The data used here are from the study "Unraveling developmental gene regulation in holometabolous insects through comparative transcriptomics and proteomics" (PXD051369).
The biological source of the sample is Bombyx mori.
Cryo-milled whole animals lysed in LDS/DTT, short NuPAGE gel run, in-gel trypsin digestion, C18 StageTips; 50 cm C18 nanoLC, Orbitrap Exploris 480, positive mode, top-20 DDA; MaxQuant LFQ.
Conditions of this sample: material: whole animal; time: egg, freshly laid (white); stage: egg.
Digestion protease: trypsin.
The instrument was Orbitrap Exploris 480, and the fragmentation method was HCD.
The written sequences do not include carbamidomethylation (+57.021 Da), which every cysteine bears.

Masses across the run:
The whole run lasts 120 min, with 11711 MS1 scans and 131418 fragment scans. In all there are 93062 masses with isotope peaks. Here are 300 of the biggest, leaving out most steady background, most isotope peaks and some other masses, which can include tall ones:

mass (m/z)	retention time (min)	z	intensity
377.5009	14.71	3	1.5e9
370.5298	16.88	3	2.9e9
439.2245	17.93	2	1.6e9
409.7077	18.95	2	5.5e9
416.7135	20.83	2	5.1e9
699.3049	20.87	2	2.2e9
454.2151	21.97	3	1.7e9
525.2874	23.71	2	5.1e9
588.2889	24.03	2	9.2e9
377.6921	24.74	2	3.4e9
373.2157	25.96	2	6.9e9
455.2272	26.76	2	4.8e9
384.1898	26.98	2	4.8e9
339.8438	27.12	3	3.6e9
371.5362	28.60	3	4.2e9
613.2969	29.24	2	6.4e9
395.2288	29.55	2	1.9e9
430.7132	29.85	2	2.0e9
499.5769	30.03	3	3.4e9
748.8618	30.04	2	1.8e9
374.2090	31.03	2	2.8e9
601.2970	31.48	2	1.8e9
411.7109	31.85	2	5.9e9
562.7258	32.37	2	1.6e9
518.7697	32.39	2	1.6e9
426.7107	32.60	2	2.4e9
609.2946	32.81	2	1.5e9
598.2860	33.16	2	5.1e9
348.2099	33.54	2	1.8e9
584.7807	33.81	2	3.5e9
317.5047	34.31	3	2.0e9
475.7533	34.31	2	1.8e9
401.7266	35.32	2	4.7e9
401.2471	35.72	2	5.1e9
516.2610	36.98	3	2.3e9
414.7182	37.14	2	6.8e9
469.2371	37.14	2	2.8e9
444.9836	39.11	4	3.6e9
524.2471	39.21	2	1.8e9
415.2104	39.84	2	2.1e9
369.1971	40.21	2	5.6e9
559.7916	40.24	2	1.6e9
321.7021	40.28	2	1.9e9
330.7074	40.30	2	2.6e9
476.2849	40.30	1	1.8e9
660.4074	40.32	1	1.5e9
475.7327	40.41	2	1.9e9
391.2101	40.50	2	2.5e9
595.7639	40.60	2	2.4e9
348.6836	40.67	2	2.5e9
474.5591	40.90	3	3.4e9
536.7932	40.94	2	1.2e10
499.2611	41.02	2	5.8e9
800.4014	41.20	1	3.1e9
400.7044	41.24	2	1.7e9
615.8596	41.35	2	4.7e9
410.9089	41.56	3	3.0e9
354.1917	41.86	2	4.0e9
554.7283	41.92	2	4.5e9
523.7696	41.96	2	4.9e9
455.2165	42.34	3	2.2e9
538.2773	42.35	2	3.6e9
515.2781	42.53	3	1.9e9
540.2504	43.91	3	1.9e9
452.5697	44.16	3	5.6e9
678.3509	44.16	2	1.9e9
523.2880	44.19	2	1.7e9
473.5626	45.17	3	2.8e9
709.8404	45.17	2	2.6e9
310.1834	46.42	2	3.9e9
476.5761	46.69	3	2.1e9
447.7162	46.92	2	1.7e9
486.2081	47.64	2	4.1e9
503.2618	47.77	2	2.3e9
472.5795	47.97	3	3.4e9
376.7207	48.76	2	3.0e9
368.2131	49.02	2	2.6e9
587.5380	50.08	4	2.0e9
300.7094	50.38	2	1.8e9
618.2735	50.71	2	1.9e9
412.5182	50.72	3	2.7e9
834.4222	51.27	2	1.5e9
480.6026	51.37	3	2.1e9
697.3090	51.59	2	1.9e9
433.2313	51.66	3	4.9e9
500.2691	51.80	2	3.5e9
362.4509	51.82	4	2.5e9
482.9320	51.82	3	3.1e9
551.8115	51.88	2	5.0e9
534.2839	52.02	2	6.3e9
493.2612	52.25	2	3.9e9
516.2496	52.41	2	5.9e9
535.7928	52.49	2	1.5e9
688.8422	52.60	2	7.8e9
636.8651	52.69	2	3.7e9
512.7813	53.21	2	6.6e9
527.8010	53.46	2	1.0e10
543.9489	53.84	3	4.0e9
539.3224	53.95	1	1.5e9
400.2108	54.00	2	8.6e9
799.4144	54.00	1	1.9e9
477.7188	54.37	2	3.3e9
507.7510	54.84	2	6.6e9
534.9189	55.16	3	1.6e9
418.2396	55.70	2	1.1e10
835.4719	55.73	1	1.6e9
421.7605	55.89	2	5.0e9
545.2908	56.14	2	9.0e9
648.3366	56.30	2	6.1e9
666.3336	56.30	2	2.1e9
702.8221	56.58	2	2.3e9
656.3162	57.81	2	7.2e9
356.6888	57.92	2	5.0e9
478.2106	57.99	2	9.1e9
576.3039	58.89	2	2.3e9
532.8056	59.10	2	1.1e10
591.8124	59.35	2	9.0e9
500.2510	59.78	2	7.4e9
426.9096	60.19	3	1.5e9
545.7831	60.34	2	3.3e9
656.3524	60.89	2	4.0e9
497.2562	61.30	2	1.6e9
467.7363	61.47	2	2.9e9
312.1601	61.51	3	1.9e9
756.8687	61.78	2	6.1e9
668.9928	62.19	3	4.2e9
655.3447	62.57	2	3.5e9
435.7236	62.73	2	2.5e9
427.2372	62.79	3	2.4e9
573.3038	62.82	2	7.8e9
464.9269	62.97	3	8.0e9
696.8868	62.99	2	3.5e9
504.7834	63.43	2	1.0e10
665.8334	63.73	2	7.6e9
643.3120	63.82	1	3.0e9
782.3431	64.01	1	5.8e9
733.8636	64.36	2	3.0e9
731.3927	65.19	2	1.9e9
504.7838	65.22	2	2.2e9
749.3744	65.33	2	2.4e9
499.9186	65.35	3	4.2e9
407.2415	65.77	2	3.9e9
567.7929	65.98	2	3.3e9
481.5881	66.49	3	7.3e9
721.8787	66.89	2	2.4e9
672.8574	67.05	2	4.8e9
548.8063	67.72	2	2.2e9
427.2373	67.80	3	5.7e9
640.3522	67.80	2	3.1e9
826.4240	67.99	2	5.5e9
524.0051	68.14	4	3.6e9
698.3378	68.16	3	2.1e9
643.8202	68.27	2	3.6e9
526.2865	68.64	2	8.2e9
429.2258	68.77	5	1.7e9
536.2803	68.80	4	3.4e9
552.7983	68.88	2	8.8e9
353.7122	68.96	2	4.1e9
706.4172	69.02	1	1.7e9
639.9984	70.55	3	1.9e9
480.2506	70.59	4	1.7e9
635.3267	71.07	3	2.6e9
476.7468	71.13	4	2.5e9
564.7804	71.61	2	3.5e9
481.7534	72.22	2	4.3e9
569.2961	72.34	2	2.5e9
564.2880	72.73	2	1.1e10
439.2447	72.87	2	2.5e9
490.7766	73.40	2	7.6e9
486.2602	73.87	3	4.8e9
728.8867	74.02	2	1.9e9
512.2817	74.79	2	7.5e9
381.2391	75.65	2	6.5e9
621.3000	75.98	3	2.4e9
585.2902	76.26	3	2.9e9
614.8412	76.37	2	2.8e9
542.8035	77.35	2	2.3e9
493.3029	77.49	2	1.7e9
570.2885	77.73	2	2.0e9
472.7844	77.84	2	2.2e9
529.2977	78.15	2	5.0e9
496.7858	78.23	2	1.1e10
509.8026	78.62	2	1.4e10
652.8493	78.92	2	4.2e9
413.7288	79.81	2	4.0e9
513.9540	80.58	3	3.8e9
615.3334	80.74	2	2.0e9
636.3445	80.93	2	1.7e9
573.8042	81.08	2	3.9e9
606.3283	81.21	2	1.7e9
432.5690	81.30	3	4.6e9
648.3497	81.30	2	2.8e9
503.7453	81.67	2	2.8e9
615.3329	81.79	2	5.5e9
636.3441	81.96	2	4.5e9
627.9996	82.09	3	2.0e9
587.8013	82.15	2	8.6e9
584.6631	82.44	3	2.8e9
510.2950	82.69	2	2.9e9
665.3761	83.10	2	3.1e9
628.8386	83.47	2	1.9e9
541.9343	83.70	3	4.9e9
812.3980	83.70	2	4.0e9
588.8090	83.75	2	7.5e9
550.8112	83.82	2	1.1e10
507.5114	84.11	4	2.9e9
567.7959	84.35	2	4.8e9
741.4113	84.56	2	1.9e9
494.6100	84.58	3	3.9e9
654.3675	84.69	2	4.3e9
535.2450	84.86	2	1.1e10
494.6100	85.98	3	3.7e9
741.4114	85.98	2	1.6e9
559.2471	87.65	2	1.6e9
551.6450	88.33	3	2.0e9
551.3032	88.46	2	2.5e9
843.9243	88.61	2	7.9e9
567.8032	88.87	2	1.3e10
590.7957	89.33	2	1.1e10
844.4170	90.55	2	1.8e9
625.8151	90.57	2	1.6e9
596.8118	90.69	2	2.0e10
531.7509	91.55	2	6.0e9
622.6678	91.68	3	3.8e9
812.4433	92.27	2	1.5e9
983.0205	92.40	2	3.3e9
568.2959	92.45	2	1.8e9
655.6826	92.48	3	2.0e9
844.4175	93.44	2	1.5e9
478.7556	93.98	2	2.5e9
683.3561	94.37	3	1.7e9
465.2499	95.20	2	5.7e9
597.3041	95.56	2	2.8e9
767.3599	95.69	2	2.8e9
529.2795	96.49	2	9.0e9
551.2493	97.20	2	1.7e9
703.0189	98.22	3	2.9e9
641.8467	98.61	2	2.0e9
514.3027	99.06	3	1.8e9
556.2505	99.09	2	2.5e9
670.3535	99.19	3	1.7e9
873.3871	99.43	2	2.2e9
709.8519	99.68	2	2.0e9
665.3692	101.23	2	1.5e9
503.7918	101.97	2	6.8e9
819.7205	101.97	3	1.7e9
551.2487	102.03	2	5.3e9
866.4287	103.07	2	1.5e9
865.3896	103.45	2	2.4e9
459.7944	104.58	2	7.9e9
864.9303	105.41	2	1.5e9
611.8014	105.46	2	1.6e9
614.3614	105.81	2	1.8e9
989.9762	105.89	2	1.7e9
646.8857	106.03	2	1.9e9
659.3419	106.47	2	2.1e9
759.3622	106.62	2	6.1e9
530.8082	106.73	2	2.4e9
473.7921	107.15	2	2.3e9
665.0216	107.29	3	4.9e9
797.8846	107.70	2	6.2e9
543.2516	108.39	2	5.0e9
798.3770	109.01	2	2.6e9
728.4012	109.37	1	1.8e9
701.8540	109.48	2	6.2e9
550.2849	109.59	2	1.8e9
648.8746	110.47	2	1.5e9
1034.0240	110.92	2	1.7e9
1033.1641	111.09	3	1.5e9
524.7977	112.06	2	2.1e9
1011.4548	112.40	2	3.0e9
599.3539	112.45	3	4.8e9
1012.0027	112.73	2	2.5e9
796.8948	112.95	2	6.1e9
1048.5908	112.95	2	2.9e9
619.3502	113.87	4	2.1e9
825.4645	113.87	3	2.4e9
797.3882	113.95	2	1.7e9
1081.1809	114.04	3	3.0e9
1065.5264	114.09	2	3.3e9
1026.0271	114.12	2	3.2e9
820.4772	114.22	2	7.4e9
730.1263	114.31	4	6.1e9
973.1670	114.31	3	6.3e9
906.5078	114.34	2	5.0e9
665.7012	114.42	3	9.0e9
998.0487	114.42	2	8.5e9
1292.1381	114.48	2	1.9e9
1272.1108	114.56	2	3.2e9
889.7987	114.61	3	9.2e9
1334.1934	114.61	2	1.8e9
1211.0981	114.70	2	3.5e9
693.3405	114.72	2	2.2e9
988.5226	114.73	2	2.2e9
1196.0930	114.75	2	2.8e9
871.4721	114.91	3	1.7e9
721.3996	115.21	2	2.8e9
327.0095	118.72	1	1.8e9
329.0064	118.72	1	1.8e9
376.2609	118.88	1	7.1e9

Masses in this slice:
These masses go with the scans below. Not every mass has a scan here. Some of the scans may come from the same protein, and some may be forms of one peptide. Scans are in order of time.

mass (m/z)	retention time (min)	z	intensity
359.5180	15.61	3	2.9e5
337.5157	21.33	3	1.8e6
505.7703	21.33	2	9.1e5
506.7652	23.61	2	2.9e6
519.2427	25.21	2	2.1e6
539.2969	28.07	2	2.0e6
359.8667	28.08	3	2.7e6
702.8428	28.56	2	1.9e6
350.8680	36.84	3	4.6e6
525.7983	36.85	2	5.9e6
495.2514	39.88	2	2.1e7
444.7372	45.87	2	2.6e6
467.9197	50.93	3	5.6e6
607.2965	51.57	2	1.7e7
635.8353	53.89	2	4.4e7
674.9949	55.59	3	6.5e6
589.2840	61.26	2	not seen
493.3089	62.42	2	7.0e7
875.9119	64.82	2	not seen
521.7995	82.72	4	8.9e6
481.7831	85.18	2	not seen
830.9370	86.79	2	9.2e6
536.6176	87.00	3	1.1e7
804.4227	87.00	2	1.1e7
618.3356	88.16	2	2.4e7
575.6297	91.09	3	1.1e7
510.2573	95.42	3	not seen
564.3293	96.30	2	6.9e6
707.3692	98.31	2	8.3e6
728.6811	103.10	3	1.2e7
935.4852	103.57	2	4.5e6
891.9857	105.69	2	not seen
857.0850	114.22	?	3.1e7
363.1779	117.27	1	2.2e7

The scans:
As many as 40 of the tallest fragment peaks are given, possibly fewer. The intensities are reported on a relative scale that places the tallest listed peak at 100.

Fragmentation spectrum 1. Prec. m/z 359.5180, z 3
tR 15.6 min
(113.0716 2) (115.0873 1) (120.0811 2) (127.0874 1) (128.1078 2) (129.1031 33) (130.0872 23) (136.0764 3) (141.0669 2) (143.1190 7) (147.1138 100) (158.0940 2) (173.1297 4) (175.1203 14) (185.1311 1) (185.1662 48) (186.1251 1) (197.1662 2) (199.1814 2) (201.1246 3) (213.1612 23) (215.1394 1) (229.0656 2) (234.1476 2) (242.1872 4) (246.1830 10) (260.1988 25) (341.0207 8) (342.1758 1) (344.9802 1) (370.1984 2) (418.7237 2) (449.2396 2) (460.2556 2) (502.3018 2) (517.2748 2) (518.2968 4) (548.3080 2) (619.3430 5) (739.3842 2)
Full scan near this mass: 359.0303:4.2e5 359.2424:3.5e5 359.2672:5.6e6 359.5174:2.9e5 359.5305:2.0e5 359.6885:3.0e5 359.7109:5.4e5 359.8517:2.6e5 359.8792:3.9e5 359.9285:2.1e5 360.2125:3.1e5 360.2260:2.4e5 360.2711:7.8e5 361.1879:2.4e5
Identified fragments: no ion series assigned
Shortlist: unknown

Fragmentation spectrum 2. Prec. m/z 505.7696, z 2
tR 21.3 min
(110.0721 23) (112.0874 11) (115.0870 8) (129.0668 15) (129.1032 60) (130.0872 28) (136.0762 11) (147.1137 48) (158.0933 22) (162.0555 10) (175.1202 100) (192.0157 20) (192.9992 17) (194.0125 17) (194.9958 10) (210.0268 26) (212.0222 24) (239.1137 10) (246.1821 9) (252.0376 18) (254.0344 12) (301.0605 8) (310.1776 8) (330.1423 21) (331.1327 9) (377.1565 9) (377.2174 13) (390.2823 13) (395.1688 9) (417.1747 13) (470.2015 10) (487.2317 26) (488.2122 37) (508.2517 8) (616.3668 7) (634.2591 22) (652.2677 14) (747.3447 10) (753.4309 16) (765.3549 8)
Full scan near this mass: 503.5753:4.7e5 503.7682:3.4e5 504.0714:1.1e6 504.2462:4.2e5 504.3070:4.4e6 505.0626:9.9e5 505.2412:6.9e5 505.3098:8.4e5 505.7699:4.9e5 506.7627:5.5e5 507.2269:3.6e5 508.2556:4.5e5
Identified fragments: [(110.0721, "immonium H"), (129.1032, "y(1)-H2O"), (130.0872, "y(1)-NH3"), (147.1137, "y(1)"), (246.1821, "y(2)"), (377.1565, "b(3)-H2O"), (377.2174, "y(6)²⁺"), (395.1688, "b(3)"), (508.2517, "HEQI internal"), (616.3668, "y(5)"), (634.2591, "b(5)-H2O"), (652.2677, "b(5)"), (747.3447, "b(6)-H2O"), (753.4309, "y(6)"), (765.3549, "b(6)")]
Shortlist:
1. EQHEQIVK | very strong
Source protein: protein-synthesizing GTPase (eIF2g, Q684K3)

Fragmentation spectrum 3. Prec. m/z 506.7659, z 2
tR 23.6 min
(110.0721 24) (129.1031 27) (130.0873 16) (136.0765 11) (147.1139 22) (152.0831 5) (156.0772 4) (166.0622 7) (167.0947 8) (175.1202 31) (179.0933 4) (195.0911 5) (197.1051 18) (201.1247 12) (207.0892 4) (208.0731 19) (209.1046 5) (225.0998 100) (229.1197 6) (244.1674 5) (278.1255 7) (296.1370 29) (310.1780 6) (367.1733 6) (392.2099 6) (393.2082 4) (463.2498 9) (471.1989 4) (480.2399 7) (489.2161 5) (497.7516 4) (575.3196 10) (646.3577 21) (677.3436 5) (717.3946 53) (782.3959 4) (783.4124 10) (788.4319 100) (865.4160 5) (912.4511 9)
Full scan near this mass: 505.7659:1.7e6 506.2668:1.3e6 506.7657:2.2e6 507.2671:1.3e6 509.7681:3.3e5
Identified fragments: [(110.0721, "immonium H"), (175.1202, "y(1)"), (197.1051, "a(2)"), (201.1247, "SL internal"), (207.0892, "b(2)-H2O"), (209.1046, "HA internal"), (225.0998, "b(2)"), (278.1255, "b(3)-H2O"), (296.1370, "b(3)"), (367.1733, "b(4)"), (463.2498, "y(9)²⁺"), (575.3196, "y(5)"), (646.3577, "y(6)"), (717.3946, "y(7)"), (788.4319, "y(8)")]
Shortlist:
1. SHAAASLAER | very strong
Source protein: Actin-like protein 6A (101741323, A0A8R1WRV6)

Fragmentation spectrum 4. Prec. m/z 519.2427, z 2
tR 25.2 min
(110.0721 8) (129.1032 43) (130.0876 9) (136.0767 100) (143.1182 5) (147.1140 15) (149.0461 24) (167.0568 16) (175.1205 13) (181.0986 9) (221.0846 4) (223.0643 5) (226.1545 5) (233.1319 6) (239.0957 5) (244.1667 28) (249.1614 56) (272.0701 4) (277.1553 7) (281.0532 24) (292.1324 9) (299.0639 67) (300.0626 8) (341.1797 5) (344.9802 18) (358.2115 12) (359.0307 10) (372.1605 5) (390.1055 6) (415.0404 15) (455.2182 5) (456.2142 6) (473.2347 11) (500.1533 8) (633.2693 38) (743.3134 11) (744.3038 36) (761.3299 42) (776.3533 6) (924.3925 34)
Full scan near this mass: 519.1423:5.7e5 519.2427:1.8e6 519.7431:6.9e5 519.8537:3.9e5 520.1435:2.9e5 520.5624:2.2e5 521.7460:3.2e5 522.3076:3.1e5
Identified fragments: [(129.1032, "y(1)-H2O"), (130.0876, "y(1)-NH3"), (136.0767, "immonium Y"), (147.1140, "y(1)"), (226.1545, "y(2)-H2O"), (244.1667, "y(2)"), (249.1614, "a(2)"), (277.1553, "b(2)"), (292.1324, "YQ internal"), (341.1797, "y(3)-NH3"), (358.2115, "y(3)"), (372.1605, "y(6)-H2O²⁺"), (456.2142, "y(4)-NH3"), (473.2347, "y(4)"), (633.2693, "y(5)"), (743.3134, "y(6)-H2O"), (744.3038, "y(6)-NH3"), (761.3299, "y(6)"), (924.3925, "y(7)")]
Shortlist:
1. IYQCDNPK | very strong
Source protein: protein-synthesizing GTPase (eIF2g, Q684K3)

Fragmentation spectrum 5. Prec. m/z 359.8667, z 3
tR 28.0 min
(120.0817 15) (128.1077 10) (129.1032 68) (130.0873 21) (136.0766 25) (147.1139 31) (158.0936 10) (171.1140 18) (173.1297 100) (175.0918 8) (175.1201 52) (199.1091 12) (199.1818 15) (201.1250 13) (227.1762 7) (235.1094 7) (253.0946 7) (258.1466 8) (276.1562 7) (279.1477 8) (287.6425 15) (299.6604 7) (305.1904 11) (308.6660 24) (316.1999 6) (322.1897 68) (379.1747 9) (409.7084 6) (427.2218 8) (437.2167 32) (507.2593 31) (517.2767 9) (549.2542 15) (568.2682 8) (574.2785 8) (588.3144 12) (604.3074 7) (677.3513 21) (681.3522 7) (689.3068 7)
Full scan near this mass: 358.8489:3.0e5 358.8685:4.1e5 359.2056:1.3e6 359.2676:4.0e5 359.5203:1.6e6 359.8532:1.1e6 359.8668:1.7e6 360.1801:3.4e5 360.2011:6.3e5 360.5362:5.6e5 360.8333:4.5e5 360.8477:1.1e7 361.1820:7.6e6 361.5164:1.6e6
Identified fragments: [(129.1032, "y(1)-H2O"), (130.0873, "y(1)-NH3"), (147.1139, "y(1)"), (173.1297, "a(2)"), (201.1250, "b(2)"), (549.2542, "y(5)"), (677.3513, "y(6)")]
Shortlist:
1. TVSLKEDTGK | strong
Source protein: Probable glutamine--tRNA ligase (A0A8R2R210)

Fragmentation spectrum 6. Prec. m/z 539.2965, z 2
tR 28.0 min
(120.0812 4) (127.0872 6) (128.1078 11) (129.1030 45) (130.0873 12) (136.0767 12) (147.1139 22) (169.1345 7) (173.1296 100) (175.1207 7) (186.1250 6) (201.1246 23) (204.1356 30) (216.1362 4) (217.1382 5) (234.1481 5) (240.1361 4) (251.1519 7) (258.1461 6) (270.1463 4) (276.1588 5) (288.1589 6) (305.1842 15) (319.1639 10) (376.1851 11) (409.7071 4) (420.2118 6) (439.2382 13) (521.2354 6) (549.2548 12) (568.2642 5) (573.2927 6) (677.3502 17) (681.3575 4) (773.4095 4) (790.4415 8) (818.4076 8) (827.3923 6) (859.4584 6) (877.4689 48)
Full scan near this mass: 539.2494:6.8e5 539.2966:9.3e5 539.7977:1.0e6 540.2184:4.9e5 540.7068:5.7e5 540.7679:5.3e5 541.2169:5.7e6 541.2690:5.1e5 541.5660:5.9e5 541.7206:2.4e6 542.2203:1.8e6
The same neutral mass as scan 5, at another charge and at about the same time. The peaks in common include that scan's b(2), y(1), y(5) and y(6).
Identified fragments: [(129.1030, "y(1)-H2O"), (130.0873, "y(1)-NH3"), (147.1139, "y(1)"), (173.1296, "a(2)"), (186.1250, "y(2)-H2O"), (201.1246, "b(2)"), (204.1356, "y(2)"), (240.1361, "KE-H2O internal"), (258.1461, "KE internal"), (270.1463, "b(3)-H2O"), (288.1589, "b(3)"), (305.1842, "y(3)"), (420.2118, "y(4)"), (439.2382, "y(8)²⁺"), (549.2548, "y(5)"), (677.3502, "y(6)"), (773.4095, "b(7)"), (790.4415, "y(7)"), (859.4584, "y(8)-H2O"), (877.4689, "y(8)")]
Shortlist:
1. TVSLKEDTGK | very strong
Source protein: Probable glutamine--tRNA ligase (A0A8R2R210)

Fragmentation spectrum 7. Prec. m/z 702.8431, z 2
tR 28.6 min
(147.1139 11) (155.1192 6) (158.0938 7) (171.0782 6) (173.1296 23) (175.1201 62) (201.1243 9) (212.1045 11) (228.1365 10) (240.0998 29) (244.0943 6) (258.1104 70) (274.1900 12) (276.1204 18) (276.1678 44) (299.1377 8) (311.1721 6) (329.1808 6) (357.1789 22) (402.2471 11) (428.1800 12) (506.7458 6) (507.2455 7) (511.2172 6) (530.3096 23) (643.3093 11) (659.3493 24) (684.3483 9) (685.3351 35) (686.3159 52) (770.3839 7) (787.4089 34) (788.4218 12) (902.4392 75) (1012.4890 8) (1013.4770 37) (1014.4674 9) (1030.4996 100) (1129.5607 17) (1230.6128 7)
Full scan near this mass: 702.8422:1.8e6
Identified fragments: [(158.0938, "y(1)-NH3"), (173.1296, "TV-CO internal"), (175.1201, "y(1)"), (201.1243, "TV internal"), (228.1365, "VQ internal"), (244.0943, "QD internal"), (258.1104, "b(3)-H2O"), (274.1900, "y(2)"), (276.1204, "b(3)"), (311.1721, "TVQ-H2O internal"), (329.1808, "TVQ internal"), (357.1789, "b(4)-H2O"), (402.2471, "y(3)"), (506.7458, "y(8)-H2O²⁺"), (507.2455, "y(8)-NH3²⁺"), (530.3096, "y(4)"), (659.3493, "y(5)"), (770.3839, "y(6)-NH3"), (787.4089, "y(6)"), (902.4392, "y(7)"), (1012.4890, "y(8)-H2O"), (1013.4770, "y(8)-NH3"), (1030.4996, "y(8)"), (1129.5607, "y(9)"), (1230.6128, "y(10)")]
Shortlist:
1. SSTVQDQEQQVR | very strong
Source protein: ADP-ribosylation factor-like 6 interacting protein isoform 1 (732887, Q1HQA2)

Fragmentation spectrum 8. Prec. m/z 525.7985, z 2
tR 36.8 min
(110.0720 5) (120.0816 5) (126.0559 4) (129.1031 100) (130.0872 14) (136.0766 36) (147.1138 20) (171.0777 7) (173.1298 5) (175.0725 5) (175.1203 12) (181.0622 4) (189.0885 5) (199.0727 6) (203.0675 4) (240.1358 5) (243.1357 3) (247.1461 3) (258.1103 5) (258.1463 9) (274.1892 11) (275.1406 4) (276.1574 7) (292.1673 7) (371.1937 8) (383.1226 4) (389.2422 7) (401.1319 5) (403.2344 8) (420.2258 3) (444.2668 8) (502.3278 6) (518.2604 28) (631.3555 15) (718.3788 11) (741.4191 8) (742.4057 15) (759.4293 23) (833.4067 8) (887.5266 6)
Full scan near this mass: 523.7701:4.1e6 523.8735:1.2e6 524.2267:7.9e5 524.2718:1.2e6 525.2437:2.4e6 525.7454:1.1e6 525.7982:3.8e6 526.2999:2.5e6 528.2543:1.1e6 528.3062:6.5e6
Identified fragments: [(129.1031, "y(1)-H2O"), (130.0872, "y(1)-NH3"), (136.0766, "immonium Y"), (147.1138, "y(1)"), (243.1357, "EL internal"), (258.1103, "QE internal"), (258.1463, "y(2)-H2O"), (275.1406, "b(4)²⁺"), (276.1574, "y(2)"), (292.1673, "b(2)"), (371.1937, "QEL internal"), (389.2422, "y(3)"), (420.2258, "b(3)"), (444.2668, "y(7)²⁺"), (502.3278, "y(4)"), (741.4191, "y(6)-H2O"), (742.4057, "y(6)-NH3"), (759.4293, "y(6)"), (887.5266, "y(7)")]
Shortlist:
1. YKQELLEK | very strong
Source protein: Probable glutamine--tRNA ligase (A0A8R2R210)
Probably mixed in: ESDSIDEVR (2+, m/z 525.24): y(1) 175.1203, y(2) 274.1892, y(3) 403.2344, y(4) 518.2604, y(6) 718.3788, y(7) 833.4067

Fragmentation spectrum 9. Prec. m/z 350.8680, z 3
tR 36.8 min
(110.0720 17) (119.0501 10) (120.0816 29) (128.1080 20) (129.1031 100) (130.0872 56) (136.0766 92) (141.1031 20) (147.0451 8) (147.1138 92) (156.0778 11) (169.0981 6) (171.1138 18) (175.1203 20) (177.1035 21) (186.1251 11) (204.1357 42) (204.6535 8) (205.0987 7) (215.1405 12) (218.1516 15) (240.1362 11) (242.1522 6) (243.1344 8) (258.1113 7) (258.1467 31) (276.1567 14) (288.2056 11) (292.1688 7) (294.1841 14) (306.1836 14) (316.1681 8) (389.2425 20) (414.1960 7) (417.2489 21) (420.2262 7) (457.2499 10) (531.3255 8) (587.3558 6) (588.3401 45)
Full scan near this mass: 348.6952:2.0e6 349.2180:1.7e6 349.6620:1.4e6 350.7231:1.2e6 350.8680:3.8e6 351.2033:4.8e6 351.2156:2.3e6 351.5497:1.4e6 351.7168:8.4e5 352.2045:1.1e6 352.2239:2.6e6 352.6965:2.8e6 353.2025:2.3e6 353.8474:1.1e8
The same neutral mass as scan 8, in a different charge state and at about the same time. Shared peaks include scan 8's b(2), b(3), y(1), y(2) and y(3).
Identified fragments: [(129.1031, "y(1)-H2O"), (130.0872, "y(1)-NH3"), (136.0766, "immonium Y"), (147.1138, "y(1)"), (258.1467, "y(2)-H2O"), (276.1567, "y(2)"), (292.1688, "b(2)"), (389.2425, "y(3)"), (420.2262, "b(3)")]
Shortlist:
1. YKQELLEK | very strong
Source protein: Probable glutamine--tRNA ligase (A0A8R2R210)

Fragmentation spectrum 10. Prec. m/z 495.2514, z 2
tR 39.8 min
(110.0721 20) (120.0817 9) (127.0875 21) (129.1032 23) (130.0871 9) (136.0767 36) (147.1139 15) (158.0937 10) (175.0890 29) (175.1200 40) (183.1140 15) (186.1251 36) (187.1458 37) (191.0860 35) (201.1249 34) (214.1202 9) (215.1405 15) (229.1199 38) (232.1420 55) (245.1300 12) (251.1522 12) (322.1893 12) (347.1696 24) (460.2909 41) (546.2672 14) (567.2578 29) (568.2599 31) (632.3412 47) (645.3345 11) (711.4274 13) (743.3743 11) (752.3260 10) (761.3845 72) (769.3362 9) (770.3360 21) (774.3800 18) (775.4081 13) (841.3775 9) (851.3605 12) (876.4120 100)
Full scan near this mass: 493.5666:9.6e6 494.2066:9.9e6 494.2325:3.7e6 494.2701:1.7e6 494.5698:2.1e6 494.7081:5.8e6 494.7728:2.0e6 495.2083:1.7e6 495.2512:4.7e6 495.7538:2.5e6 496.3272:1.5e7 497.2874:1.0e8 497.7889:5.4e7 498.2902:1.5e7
Identified fragments: [(158.0937, "y(1)-NH3"), (175.1200, "y(1)"), (201.1249, "a(2)"), (229.1199, "b(2)"), (460.2909, "y(4)"), (632.3412, "y(6)"), (743.3743, "y(7)-H2O"), (761.3845, "y(7)"), (876.4120, "y(8)")]
Shortlist:
1. IDEGDATLR | very strong
Source protein: Probable glutamine--tRNA ligase (A0A8R2R210)

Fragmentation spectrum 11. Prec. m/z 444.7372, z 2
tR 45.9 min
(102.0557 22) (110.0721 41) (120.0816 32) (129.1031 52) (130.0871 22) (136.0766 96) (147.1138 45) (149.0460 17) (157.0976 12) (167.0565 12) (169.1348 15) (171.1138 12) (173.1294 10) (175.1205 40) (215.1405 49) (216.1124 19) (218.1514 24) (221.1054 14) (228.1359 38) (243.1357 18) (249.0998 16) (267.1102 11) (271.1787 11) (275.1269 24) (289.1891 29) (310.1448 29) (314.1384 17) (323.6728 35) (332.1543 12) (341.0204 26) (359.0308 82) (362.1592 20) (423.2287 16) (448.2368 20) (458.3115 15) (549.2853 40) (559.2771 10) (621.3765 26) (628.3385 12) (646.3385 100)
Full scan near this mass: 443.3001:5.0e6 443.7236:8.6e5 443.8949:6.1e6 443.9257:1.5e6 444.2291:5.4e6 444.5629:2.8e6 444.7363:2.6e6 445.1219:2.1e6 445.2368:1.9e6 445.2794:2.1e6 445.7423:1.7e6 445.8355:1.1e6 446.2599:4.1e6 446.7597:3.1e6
Identified fragments: [(102.0557, "immonium E"), (175.1205, "y(1)"), (215.1405, "a(2)"), (243.1357, "b(2)"), (323.6728, "y(5)²⁺"), (423.2287, "b(4)-H2O"), (448.2368, "y(3)"), (549.2853, "y(4)"), (646.3385, "y(5)")]
Shortlist:
1. IEPTLCR | strong
Source protein: protein-synthesizing GTPase (eIF2g, Q684K3)

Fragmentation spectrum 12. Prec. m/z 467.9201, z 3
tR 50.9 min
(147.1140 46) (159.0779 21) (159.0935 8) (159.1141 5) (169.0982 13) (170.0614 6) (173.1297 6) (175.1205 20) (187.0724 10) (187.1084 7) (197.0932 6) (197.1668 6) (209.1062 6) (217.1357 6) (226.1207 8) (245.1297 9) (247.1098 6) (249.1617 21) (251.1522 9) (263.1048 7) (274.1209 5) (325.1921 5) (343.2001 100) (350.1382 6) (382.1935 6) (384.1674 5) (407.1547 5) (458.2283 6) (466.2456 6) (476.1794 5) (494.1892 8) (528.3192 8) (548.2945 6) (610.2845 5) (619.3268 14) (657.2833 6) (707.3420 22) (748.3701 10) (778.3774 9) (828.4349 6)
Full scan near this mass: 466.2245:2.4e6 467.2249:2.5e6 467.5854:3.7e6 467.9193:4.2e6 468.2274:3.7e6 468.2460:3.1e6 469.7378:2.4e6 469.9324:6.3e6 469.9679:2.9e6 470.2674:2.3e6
Identified fragments: [(147.1140, "y(1)"), (458.2283, "y(8)²⁺"), (610.2845, "y(5)"), (707.3420, "y(6)"), (778.3774, "y(7)")]
Shortlist:
1. KLPFHAPGENYK picked at isotope +1 | moderate
Source protein: Probable glutamine--tRNA ligase (A0A8R2R210), if the peptide is right

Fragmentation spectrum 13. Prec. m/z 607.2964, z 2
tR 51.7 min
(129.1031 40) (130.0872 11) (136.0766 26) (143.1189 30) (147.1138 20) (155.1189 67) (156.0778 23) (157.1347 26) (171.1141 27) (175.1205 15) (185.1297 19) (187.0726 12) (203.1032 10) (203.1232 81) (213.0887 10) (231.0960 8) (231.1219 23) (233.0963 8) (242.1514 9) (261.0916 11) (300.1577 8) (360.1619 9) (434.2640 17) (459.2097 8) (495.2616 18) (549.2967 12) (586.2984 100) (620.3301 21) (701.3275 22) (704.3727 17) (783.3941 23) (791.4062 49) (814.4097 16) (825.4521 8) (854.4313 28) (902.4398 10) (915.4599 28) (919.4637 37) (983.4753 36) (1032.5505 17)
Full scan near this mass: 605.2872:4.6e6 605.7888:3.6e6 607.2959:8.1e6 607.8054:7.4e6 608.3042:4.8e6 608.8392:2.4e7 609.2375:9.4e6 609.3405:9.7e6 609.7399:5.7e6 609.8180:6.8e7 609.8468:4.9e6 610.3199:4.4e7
Identified fragments: [(129.1031, "y(1)-H2O"), (130.0872, "y(1)-NH3"), (136.0766, "immonium Y"), (147.1138, "y(1)"), (203.1232, "a(2)"), (360.1619, "b(3)"), (434.2640, "y(4)"), (549.2967, "y(5)"), (620.3301, "y(6)"), (783.3941, "y(7)"), (854.4313, "y(8)"), (983.4753, "y(9)")]
Shortlist:
1. VMEAYADSSIK | very strong
Source protein: Probable glutamine--tRNA ligase (A0A8R2R210)

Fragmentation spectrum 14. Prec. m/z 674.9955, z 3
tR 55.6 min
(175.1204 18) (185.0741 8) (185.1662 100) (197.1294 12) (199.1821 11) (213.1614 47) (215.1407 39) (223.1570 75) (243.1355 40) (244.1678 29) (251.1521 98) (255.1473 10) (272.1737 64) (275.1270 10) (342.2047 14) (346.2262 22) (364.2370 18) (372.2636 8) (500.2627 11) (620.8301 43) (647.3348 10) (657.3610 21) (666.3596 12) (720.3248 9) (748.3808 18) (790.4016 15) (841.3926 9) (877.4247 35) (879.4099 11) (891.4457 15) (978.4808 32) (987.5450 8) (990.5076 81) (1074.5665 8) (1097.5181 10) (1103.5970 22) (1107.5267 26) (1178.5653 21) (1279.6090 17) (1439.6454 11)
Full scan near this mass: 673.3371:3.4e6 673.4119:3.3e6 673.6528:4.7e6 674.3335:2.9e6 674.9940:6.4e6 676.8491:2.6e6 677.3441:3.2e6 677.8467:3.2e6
Identified fragments: [(185.1662, "a(2)"), (213.1614, "b(2)"), (215.1407, "LE-CO internal"), (243.1355, "LE internal"), (244.1678, "y(2)"), (342.2047, "b(3)"), (372.2636, "y(3)"), (657.3610, "y(6)-H2O"), (720.3248, "y(13)²⁺"), (790.4016, "y(7)"), (841.3926, "y(15)²⁺"), (891.4457, "y(8)"), (978.4808, "y(9)"), (1107.5267, "y(10)"), (1178.5653, "y(11)"), (1279.6090, "y(12)"), (1439.6454, "y(13)")]
Shortlist:
1. VLELECTAESTDSSEKPK | very strong
Source protein: Probable glutamine--tRNA ligase (A0A8R2R210)

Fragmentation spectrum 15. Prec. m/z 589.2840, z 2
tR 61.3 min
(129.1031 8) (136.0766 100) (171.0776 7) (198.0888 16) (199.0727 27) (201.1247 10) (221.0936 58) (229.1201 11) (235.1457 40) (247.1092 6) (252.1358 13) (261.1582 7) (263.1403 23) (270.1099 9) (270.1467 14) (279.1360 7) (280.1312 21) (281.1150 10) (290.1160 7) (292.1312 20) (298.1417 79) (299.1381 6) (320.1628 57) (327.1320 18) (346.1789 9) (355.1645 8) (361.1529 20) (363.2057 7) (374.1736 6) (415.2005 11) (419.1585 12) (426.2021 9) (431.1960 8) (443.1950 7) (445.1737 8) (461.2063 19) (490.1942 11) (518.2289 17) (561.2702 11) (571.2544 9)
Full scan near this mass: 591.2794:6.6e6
Identified fragments: [(129.1031, "y(1)-H2O"), (136.0766, "immonium Y"), (171.0776, "b(2)-H2O"), (261.1582, "y(2)")]
Shortlist:
1. STGMTYYLNK | weak
Source protein: Peptidyl-prolyl cis-trans isomerase (692898, Q2F5X0), if the peptide is right

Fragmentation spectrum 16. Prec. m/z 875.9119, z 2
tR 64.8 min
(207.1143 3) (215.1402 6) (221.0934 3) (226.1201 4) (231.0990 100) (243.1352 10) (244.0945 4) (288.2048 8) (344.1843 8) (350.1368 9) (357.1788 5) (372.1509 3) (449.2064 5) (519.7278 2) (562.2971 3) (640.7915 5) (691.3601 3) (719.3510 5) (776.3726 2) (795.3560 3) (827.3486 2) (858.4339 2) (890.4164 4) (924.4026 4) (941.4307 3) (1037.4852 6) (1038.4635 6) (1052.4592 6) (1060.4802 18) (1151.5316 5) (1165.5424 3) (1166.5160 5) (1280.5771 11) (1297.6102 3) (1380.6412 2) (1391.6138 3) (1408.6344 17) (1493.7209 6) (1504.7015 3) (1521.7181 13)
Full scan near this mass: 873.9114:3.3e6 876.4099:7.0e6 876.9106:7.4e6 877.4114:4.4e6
Identified fragments: [(207.1143, "a(2)"), (288.2048, "y(2)"), (350.1368, "b(3)"), (449.2064, "b(4)"), (1060.4802, "y(9)")]
Shortlist:
1. SFDVNKPGCEVDDLR | strong
Source protein: protein-synthesizing GTPase (eIF2g, Q684K3)

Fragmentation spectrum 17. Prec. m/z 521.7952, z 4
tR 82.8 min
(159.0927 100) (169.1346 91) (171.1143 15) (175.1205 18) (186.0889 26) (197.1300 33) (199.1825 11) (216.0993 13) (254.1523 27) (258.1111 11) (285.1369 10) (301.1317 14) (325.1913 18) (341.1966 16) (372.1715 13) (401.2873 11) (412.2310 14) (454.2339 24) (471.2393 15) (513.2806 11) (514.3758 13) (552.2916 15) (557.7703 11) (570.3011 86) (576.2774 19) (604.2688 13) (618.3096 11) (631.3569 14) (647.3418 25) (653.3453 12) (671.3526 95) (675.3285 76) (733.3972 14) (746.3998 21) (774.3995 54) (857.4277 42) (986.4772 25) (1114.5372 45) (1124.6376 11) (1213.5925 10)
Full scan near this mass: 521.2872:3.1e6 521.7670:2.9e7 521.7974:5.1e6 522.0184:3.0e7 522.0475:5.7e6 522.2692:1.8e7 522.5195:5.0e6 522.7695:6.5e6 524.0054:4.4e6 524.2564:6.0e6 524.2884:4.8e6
Identified fragments: [(171.1143, "b(2)"), (175.1205, "y(1)"), (401.2873, "y(3)"), (514.3758, "y(4)"), (631.3569, "y(11)²⁺"), (1124.6376, "y(10)")]
Shortlist:
1. IGQLSQPVHTDSGIHIILR | strong
Source protein: Peptidyl-prolyl cis-trans isomerase (692898, Q2F5X0)

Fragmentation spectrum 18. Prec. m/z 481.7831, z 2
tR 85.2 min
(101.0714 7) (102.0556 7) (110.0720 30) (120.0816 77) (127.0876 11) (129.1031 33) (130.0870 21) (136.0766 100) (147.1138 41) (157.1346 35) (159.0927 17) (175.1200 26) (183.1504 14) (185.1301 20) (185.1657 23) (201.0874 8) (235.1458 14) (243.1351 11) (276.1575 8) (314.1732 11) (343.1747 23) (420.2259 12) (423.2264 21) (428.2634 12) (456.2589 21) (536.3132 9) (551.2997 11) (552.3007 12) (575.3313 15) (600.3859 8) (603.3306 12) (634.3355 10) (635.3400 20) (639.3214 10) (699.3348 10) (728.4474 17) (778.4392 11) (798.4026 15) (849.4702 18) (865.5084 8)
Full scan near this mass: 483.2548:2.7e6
Identified fragments: [(102.0556, "immonium E"), (120.0816, "immonium F"), (129.1031, "y(1)-H2O"), (130.0870, "y(1)-NH3"), (147.1138, "y(1)"), (157.1346, "a(2)"), (185.1301, "b(2)"), (276.1575, "y(2)"), (314.1732, "b(3)"), (423.2264, "y(3)"), (536.3132, "y(4)"), (778.4392, "y(6)"), (849.4702, "y(7)")]
Shortlist:
1. LAELIFEK | very strong
Source protein: Actin-like protein 6A (101741323, A0A8R1WRV6)

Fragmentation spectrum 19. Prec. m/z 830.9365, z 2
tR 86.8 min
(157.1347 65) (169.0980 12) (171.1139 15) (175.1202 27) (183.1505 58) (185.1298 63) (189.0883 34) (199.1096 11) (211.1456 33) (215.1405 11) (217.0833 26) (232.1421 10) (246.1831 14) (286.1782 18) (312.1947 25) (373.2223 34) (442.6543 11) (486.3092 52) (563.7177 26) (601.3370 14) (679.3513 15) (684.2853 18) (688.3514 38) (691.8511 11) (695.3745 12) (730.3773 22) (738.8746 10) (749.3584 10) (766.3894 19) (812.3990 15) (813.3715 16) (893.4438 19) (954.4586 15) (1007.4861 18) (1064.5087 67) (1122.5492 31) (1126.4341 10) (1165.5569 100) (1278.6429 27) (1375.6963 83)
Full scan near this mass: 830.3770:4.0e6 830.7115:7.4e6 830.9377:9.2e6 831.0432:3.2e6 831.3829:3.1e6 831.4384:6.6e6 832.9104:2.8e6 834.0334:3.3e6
Identified fragments: [(157.1347, "a(2)"), (171.1139, "TP-CO internal"), (175.1202, "y(1)"), (183.1505, "PL-CO internal"), (185.1298, "b(2)"), (199.1096, "TP internal"), (211.1456, "PL internal"), (215.1405, "IT internal"), (286.1782, "b(3)"), (312.1947, "ITP internal"), (373.2223, "y(3)"), (486.3092, "y(4)"), (601.3370, "y(5)"), (679.3513, "y(12)-H2O²⁺"), (688.3514, "y(12)²⁺"), (730.3773, "y(6)"), (738.8746, "y(13)²⁺"), (893.4438, "y(7)"), (1007.4861, "y(8)"), (1064.5087, "y(9)"), (1165.5569, "y(10)"), (1278.6429, "y(11)"), (1375.6963, "y(12)")]
Shortlist:
1. AITPLTGNYEDLPTR | very strong
Source protein: Katanin p60 ATPase-containing subunit A1 (KATNA1, A0A8R2QWR2)

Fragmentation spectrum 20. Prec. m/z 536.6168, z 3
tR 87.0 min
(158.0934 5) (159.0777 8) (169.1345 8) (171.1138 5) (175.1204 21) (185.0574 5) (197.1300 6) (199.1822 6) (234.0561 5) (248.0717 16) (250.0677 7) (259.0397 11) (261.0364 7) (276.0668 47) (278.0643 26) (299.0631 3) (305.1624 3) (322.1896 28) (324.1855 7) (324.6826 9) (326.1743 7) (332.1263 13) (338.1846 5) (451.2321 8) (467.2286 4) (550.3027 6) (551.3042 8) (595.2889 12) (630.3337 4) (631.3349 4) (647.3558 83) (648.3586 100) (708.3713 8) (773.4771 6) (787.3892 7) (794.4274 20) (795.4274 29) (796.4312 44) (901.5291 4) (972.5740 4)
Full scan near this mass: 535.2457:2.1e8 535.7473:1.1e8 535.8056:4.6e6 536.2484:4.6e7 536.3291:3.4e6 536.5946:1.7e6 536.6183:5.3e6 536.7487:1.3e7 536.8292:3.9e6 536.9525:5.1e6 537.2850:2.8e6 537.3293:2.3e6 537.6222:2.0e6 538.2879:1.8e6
Identified fragments: [(158.0934, "y(1)-NH3"), (175.1204, "y(1)"), (338.1846, "y(2)"), (467.2286, "y(3)"), (595.2889, "y(4)"), (708.3713, "y(5)"), (787.3892, "b(7)")]
Shortlist:
1. TKEEALDILQEYR | strong
Source protein: Peptidyl-prolyl cis-trans isomerase (692898, Q2F5X0)
Probably mixed in: DCFPVEFR (2+, m/z 535.25): b(2) 276.0668, y(2) 322.1896, y(3) 451.2321, y(4) 550.3027, y(5) 647.3558, y(6) 794.4274

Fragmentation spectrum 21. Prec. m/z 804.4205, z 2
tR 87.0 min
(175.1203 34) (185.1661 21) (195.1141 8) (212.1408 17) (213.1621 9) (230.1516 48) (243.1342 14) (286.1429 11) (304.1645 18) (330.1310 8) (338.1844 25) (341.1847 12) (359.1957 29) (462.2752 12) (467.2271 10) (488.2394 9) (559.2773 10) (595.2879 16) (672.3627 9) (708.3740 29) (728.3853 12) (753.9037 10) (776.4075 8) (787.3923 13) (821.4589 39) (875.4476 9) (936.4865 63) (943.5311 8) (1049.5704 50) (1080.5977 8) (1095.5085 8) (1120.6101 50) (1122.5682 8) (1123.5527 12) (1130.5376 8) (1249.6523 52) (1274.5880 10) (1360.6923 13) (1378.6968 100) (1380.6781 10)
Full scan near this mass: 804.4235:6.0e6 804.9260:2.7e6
The same neutral mass as scan 20, at another charge and at about the same time. The peaks in common include scan 20's b(7), y(1), y(2), y(3), y(4) and y(5).
Identified fragments: [(175.1203, "y(1)"), (212.1408, "b(2)-H2O"), (230.1516, "b(2)"), (330.1310, "EEA internal"), (338.1844, "y(2)"), (341.1847, "b(3)-H2O"), (359.1957, "b(3)"), (467.2271, "y(3)"), (488.2394, "b(4)"), (559.2773, "b(5)"), (595.2879, "y(4)"), (672.3627, "b(6)"), (708.3740, "y(5)"), (753.9037, "y(12)²⁺"), (787.3923, "b(7)"), (821.4589, "y(6)"), (936.4865, "y(7)"), (1049.5704, "y(8)"), (1120.6101, "y(9)"), (1249.6523, "y(10)"), (1360.6923, "y(11)-H2O"), (1378.6968, "y(11)")]
Shortlist:
1. TKEEALDILQEYR | very strong
Source protein: Peptidyl-prolyl cis-trans isomerase (692898, Q2F5X0)

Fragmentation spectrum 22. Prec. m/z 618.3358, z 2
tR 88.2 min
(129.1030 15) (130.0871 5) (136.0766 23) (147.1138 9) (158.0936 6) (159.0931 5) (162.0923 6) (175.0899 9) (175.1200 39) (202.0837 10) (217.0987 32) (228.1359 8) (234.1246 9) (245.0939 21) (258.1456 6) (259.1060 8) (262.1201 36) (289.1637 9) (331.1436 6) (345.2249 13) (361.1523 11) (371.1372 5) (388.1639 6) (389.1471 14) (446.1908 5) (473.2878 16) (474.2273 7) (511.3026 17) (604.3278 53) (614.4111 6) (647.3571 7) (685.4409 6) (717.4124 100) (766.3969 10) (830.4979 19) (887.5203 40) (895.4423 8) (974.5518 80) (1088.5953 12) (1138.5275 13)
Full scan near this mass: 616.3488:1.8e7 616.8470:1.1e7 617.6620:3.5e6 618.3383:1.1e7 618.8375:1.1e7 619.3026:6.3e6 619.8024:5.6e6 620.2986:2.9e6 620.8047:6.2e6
Identified fragments: [(158.0936, "y(1)-NH3"), (175.1200, "y(1)"), (202.0837, "NS internal"), (234.1246, "a(2)"), (245.0939, "b(2)-NH3"), (258.1456, "SGI internal"), (259.1060, "NSG internal"), (262.1201, "b(2)"), (331.1436, "b(3)-H2O"), (345.2249, "y(3)"), (388.1639, "b(4)-H2O"), (389.1471, "b(4)-NH3"), (473.2878, "y(4)"), (604.3278, "y(5)"), (717.4124, "y(6)"), (830.4979, "y(7)"), (887.5203, "y(8)"), (974.5518, "y(9)"), (1088.5953, "y(10)")]
Shortlist:
1. FNSGIIMQAVR | very strong
Source protein: Probable glutamine--tRNA ligase (A0A8R2R210)

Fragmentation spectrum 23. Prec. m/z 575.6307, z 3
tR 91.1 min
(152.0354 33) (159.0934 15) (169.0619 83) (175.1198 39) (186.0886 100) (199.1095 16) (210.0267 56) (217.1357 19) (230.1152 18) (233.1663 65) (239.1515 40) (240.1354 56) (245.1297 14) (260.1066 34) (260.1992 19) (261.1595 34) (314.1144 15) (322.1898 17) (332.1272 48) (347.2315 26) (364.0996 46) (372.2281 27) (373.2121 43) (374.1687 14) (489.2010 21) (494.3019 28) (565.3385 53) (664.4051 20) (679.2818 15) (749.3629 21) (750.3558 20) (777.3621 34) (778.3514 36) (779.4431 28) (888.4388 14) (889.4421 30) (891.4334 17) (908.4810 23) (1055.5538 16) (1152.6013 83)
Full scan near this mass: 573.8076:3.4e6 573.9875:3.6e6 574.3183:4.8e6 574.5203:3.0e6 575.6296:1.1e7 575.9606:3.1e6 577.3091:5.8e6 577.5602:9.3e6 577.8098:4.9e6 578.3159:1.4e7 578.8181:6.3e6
Identified fragments: [(169.0619, "b(2)-NH3"), (186.0886, "b(2)"), (260.1992, "y(2)"), (347.2315, "y(3)"), (489.2010, "PFED internal"), (494.3019, "y(4)"), (565.3385, "y(5)"), (664.4051, "y(6)"), (779.4431, "y(7)"), (908.4810, "y(8)"), (1055.5538, "y(9)"), (1152.6013, "y(10)")]
Shortlist:
1. GQMQKPFEDVAFSLK | very strong
Source protein: Peptidyl-prolyl cis-trans isomerase (692898, Q2F5X0)

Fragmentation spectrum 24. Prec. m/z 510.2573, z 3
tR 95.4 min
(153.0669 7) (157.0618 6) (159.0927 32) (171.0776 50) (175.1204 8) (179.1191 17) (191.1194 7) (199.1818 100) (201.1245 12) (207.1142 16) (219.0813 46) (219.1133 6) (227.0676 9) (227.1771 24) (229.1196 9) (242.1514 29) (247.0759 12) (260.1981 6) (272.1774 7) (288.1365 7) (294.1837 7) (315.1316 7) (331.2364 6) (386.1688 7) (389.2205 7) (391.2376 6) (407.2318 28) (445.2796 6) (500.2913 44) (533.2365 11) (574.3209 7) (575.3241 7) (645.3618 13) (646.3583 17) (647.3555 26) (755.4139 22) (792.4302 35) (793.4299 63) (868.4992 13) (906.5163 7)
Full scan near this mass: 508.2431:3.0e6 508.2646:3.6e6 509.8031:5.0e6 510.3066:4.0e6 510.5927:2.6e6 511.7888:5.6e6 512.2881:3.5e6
Identified fragments: [(159.0927, "immonium W"), (219.0813, "a(2)"), (247.0759, "b(2)"), (389.2205, "y(3)-H2O"), (407.2318, "y(3)"), (755.4139, "y(6)"), (868.4992, "y(7)")]
Shortlist:
1. DMVEWLGYKPYK | strong
Source protein: Probable glutamine--tRNA ligase (A0A8R2R210)
Probably mixed in: LIFAENAIK (2+, m/z 509.80): b(2) 227.1771, y(2) 260.1981, y(3) 331.2364, b(4) 445.2796, b(5) 574.3209, y(7) 792.4302

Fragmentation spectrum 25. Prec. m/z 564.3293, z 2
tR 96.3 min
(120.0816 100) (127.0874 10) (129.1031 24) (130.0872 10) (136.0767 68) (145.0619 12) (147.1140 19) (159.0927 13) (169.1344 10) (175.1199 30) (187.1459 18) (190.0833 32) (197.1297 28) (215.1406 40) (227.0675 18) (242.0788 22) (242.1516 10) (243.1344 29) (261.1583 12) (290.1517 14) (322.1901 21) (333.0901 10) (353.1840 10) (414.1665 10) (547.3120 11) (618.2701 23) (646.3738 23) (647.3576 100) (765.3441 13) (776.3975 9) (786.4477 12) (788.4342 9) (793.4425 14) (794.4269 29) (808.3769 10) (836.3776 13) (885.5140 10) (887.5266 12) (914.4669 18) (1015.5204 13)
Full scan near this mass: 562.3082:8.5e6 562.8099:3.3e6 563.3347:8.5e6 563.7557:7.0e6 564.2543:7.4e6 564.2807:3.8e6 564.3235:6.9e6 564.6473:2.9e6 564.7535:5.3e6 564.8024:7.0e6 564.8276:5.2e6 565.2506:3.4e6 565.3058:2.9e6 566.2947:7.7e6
Identified fragments: [(129.1031, "y(1)-H2O"), (130.0872, "y(1)-NH3"), (136.0767, "immonium Y"), (147.1140, "y(1)"), (215.1406, "a(2)"), (243.1344, "b(2)"), (414.1665, "SYY internal"), (786.4477, "y(6)"), (885.5140, "y(7)")]
Shortlist:
1. LEVSYYLLK | strong
Source protein: protein-synthesizing GTPase (eIF2g, Q684K3)

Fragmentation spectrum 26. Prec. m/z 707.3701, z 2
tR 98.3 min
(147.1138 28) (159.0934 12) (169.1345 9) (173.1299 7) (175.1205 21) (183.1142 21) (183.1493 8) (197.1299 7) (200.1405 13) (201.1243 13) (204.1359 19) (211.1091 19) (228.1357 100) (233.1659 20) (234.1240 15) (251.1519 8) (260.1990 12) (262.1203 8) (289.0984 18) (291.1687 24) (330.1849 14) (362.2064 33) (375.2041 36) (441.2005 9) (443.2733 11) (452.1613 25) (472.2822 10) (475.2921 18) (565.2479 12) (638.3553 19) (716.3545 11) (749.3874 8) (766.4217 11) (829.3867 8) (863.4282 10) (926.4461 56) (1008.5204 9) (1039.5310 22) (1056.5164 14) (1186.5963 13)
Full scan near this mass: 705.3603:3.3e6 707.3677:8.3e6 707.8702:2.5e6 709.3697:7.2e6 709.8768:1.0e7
Identified fragments: [(147.1138, "y(1)"), (200.1405, "a(2)"), (204.1359, "y(2)"), (211.1091, "b(2)-NH3"), (228.1357, "b(2)"), (234.1240, "NF-CO internal"), (262.1203, "NF internal"), (289.0984, "CQ internal"), (291.1687, "y(3)"), (362.2064, "y(4)"), (375.2041, "b(3)"), (452.1613, "CQY internal"), (475.2921, "y(5)"), (565.2479, "ICQY internal"), (638.3553, "y(6)"), (749.3874, "y(7)-NH3"), (766.4217, "y(7)"), (926.4461, "y(8)"), (1039.5310, "y(9)"), (1186.5963, "y(10)")]
Shortlist:
1. LNFICQYIASGK | very strong
Source protein: Probable glutamine--tRNA ligase (A0A8R2R210)

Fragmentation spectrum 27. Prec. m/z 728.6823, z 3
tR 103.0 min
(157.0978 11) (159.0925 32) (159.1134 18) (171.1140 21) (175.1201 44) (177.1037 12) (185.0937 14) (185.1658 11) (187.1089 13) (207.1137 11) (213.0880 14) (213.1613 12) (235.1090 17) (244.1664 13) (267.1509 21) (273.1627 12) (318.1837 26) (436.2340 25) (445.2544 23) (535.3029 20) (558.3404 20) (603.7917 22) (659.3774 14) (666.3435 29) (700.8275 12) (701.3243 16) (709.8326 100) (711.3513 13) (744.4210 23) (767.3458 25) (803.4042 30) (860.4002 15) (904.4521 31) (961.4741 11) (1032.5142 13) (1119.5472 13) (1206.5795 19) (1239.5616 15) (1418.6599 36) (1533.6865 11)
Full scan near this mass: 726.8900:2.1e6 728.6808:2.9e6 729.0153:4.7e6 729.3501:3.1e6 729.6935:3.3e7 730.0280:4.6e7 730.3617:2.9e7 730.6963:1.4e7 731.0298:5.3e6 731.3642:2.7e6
Identified fragments: [(159.1134, "SV-CO internal"), (171.1140, "b(2)"), (175.1201, "y(1)"), (185.0937, "DP-CO internal"), (187.1089, "SV internal"), (207.1137, "FS-CO internal"), (213.0880, "DP internal"), (235.1090, "FS internal"), (318.1837, "b(3)"), (436.2340, "y(3)"), (535.3029, "y(4)"), (603.7917, "y(10)²⁺"), (666.3435, "y(5)"), (700.8275, "y(12)-H2O²⁺"), (701.3243, "y(12)-NH3²⁺"), (709.8326, "y(12)²⁺"), (767.3458, "y(13)²⁺"), (803.4042, "y(6)"), (860.4002, "y(15)²⁺"), (904.4521, "y(7)"), (1032.5142, "y(8)"), (1119.5472, "y(9)"), (1206.5795, "y(10)"), (1418.6599, "y(12)"), (1533.6865, "y(13)")]
Shortlist:
1. IGFFSVDPDSSQTHMVFNR | very strong
Source protein: Probable glutamine--tRNA ligase (A0A8R2R210)

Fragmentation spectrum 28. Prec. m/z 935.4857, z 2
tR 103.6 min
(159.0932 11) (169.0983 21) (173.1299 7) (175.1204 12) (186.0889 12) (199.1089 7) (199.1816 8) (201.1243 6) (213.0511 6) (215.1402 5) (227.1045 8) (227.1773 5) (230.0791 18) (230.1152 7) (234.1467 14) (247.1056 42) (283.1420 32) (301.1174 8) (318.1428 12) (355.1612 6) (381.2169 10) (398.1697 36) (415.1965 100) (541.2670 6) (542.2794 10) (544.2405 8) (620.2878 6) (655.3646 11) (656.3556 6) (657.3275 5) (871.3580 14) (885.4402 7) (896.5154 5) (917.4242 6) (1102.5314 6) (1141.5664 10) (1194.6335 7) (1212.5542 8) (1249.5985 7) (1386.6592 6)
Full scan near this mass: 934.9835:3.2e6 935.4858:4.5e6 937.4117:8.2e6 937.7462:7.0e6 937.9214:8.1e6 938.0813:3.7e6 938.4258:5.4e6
Identified fragments: [(159.0932, "immonium W"), (169.0983, "PA internal"), (186.0889, "GQ internal"), (199.1089, "EP-CO internal"), (199.1816, "a(2)"), (215.1402, "TI internal"), (227.1045, "EP internal"), (227.1773, "b(2)"), (230.0791, "y(2)-NH3"), (247.1056, "y(2)"), (283.1420, "PAN internal"), (301.1174, "y(3)-NH3"), (318.1428, "y(3)"), (398.1697, "y(4)-NH3"), (415.1965, "y(4)"), (544.2405, "y(5)"), (655.3646, "b(6)"), (657.3275, "y(6)"), (896.5154, "b(8)"), (1194.6335, "b(12)-H2O")]
Shortlist:
1. LIGWGQIQGGTTIEPANN picked at isotope +1 | strong
Source protein: protein-synthesizing GTPase (eIF2g, Q684K3)

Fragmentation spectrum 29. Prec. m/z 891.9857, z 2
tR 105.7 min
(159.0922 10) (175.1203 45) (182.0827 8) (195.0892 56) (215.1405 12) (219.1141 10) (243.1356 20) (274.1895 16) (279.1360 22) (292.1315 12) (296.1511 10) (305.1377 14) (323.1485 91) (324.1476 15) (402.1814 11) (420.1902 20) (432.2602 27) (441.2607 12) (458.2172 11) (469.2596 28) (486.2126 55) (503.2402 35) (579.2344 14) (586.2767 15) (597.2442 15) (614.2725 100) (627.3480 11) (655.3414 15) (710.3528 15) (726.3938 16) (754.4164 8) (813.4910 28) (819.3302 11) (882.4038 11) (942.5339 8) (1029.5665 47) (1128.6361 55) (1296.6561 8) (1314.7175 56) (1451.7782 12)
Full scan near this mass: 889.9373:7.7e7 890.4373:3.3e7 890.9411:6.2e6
Identified fragments: [(159.0922, "immonium W"), (175.1203, "y(1)"), (219.1141, "b(2)"), (274.1895, "y(2)"), (469.2596, "b(4)"), (627.3480, "a(5)"), (655.3414, "b(5)"), (726.3938, "y(12)²⁺"), (754.4164, "b(6)"), (813.4910, "y(7)"), (942.5339, "y(8)"), (1029.5665, "y(9)"), (1128.6361, "y(10)"), (1314.7175, "y(11)"), (1451.7782, "y(12)")]
Shortlist:
1. AFIHWVSEPISIEVR | very strong
Source protein: Probable glutamine--tRNA ligase (A0A8R2R210)

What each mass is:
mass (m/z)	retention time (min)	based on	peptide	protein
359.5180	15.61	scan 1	not assigned	-
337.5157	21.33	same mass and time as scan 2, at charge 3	EQHEQIVK	eIF2g
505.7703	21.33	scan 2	EQHEQIVK	eIF2g
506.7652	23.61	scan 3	SHAAASLAER	Actin-like protein 6A (A0A8R1WRV6)
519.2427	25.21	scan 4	IYQCDNPK	eIF2g
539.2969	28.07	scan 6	TVSLKEDTGK	Probable glutamine--tRNA ligase (A0A8R2R210)
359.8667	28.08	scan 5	TVSLKEDTGK	Probable glutamine--tRNA ligase (A0A8R2R210)
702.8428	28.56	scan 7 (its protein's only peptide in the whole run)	SSTVQDQEQQVR	ADP-ribosylation factor-like 6 interacting protein isoform 1 (Q1HQA2) (rests on one peptide)
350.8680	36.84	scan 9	YKQELLEK	Probable glutamine--tRNA ligase (A0A8R2R210)
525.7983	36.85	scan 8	YKQELLEK	Probable glutamine--tRNA ligase (A0A8R2R210)
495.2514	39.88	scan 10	IDEGDATLR	Probable glutamine--tRNA ligase (A0A8R2R210)
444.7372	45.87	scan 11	IEPTLCR	eIF2g
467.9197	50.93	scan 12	KLPFHAPGENYK picked at isotope +1 (uncertain)	Probable glutamine--tRNA ligase (A0A8R2R210), if the peptide is right
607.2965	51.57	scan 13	VMEAYADSSIK	Probable glutamine--tRNA ligase (A0A8R2R210)
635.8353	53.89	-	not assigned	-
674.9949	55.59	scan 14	VLELECTAESTDSSEKPK	Probable glutamine--tRNA ligase (A0A8R2R210)
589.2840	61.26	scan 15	STGMTYYLNK (uncertain)	Peptidyl-prolyl cis-trans isomerase (Q2F5X0), if the peptide is right
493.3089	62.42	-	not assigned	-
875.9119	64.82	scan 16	SFDVNKPGCEVDDLR	eIF2g
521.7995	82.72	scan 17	IGQLSQPVHTDSGIHIILR	Peptidyl-prolyl cis-trans isomerase (Q2F5X0)
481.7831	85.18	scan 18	LAELIFEK	Actin-like protein 6A (A0A8R1WRV6)
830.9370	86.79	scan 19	AITPLTGNYEDLPTR	KATNA1
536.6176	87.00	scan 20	TKEEALDILQEYR	Peptidyl-prolyl cis-trans isomerase (Q2F5X0)
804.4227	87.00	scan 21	TKEEALDILQEYR	Peptidyl-prolyl cis-trans isomerase (Q2F5X0)
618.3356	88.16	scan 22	FNSGIIMQAVR	Probable glutamine--tRNA ligase (A0A8R2R210)
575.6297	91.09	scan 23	GQMQKPFEDVAFSLK	Peptidyl-prolyl cis-trans isomerase (Q2F5X0)
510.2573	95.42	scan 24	DMVEWLGYKPYK	Probable glutamine--tRNA ligase (A0A8R2R210)
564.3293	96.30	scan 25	LEVSYYLLK	eIF2g
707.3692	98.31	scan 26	LNFICQYIASGK	Probable glutamine--tRNA ligase (A0A8R2R210)
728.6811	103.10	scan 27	IGFFSVDPDSSQTHMVFNR	Probable glutamine--tRNA ligase (A0A8R2R210)
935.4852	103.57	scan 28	LIGWGQIQGGTTIEPANN picked at isotope +1	eIF2g
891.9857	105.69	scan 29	AFIHWVSEPISIEVR	Probable glutamine--tRNA ligase (A0A8R2R210)
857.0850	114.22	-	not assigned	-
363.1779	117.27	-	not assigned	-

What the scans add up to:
- Scans 2, 4, 11, 16, 25 and 28: 6 peptides of protein-synthesizing GTPase (eIF2g, Q684K3). These scans cover residues 86-93, 200-207, 259-273, 341-347, 369-377 and 451-468 of its 468 residues.
- Scans 3 and 18: 2 peptides of Actin-like protein 6A (101741323, A0A8R1WRV6). These scans cover residues 145-152 and 379-388 of its 428 residues.
- Scans 5, 6, 8, 9, 10, 13, 14, 22, 24, 26, 27 and 29: 10 peptides of Probable glutamine--tRNA ligase (A0A8R2R210). These scans cover residues 68-79, 133-140, 144-154, 327-338, 402-410, 665-697, 729-739 and 752-780 of its 780 residues. Scan 12 may belong here too.
- Scans 17, 20, 21 and 23: 3 peptides of Peptidyl-prolyl cis-trans isomerase (692898, Q2F5X0). These scans cover residues 87-99 and 134-167 of its 169 residues. Scan 15 may belong here too.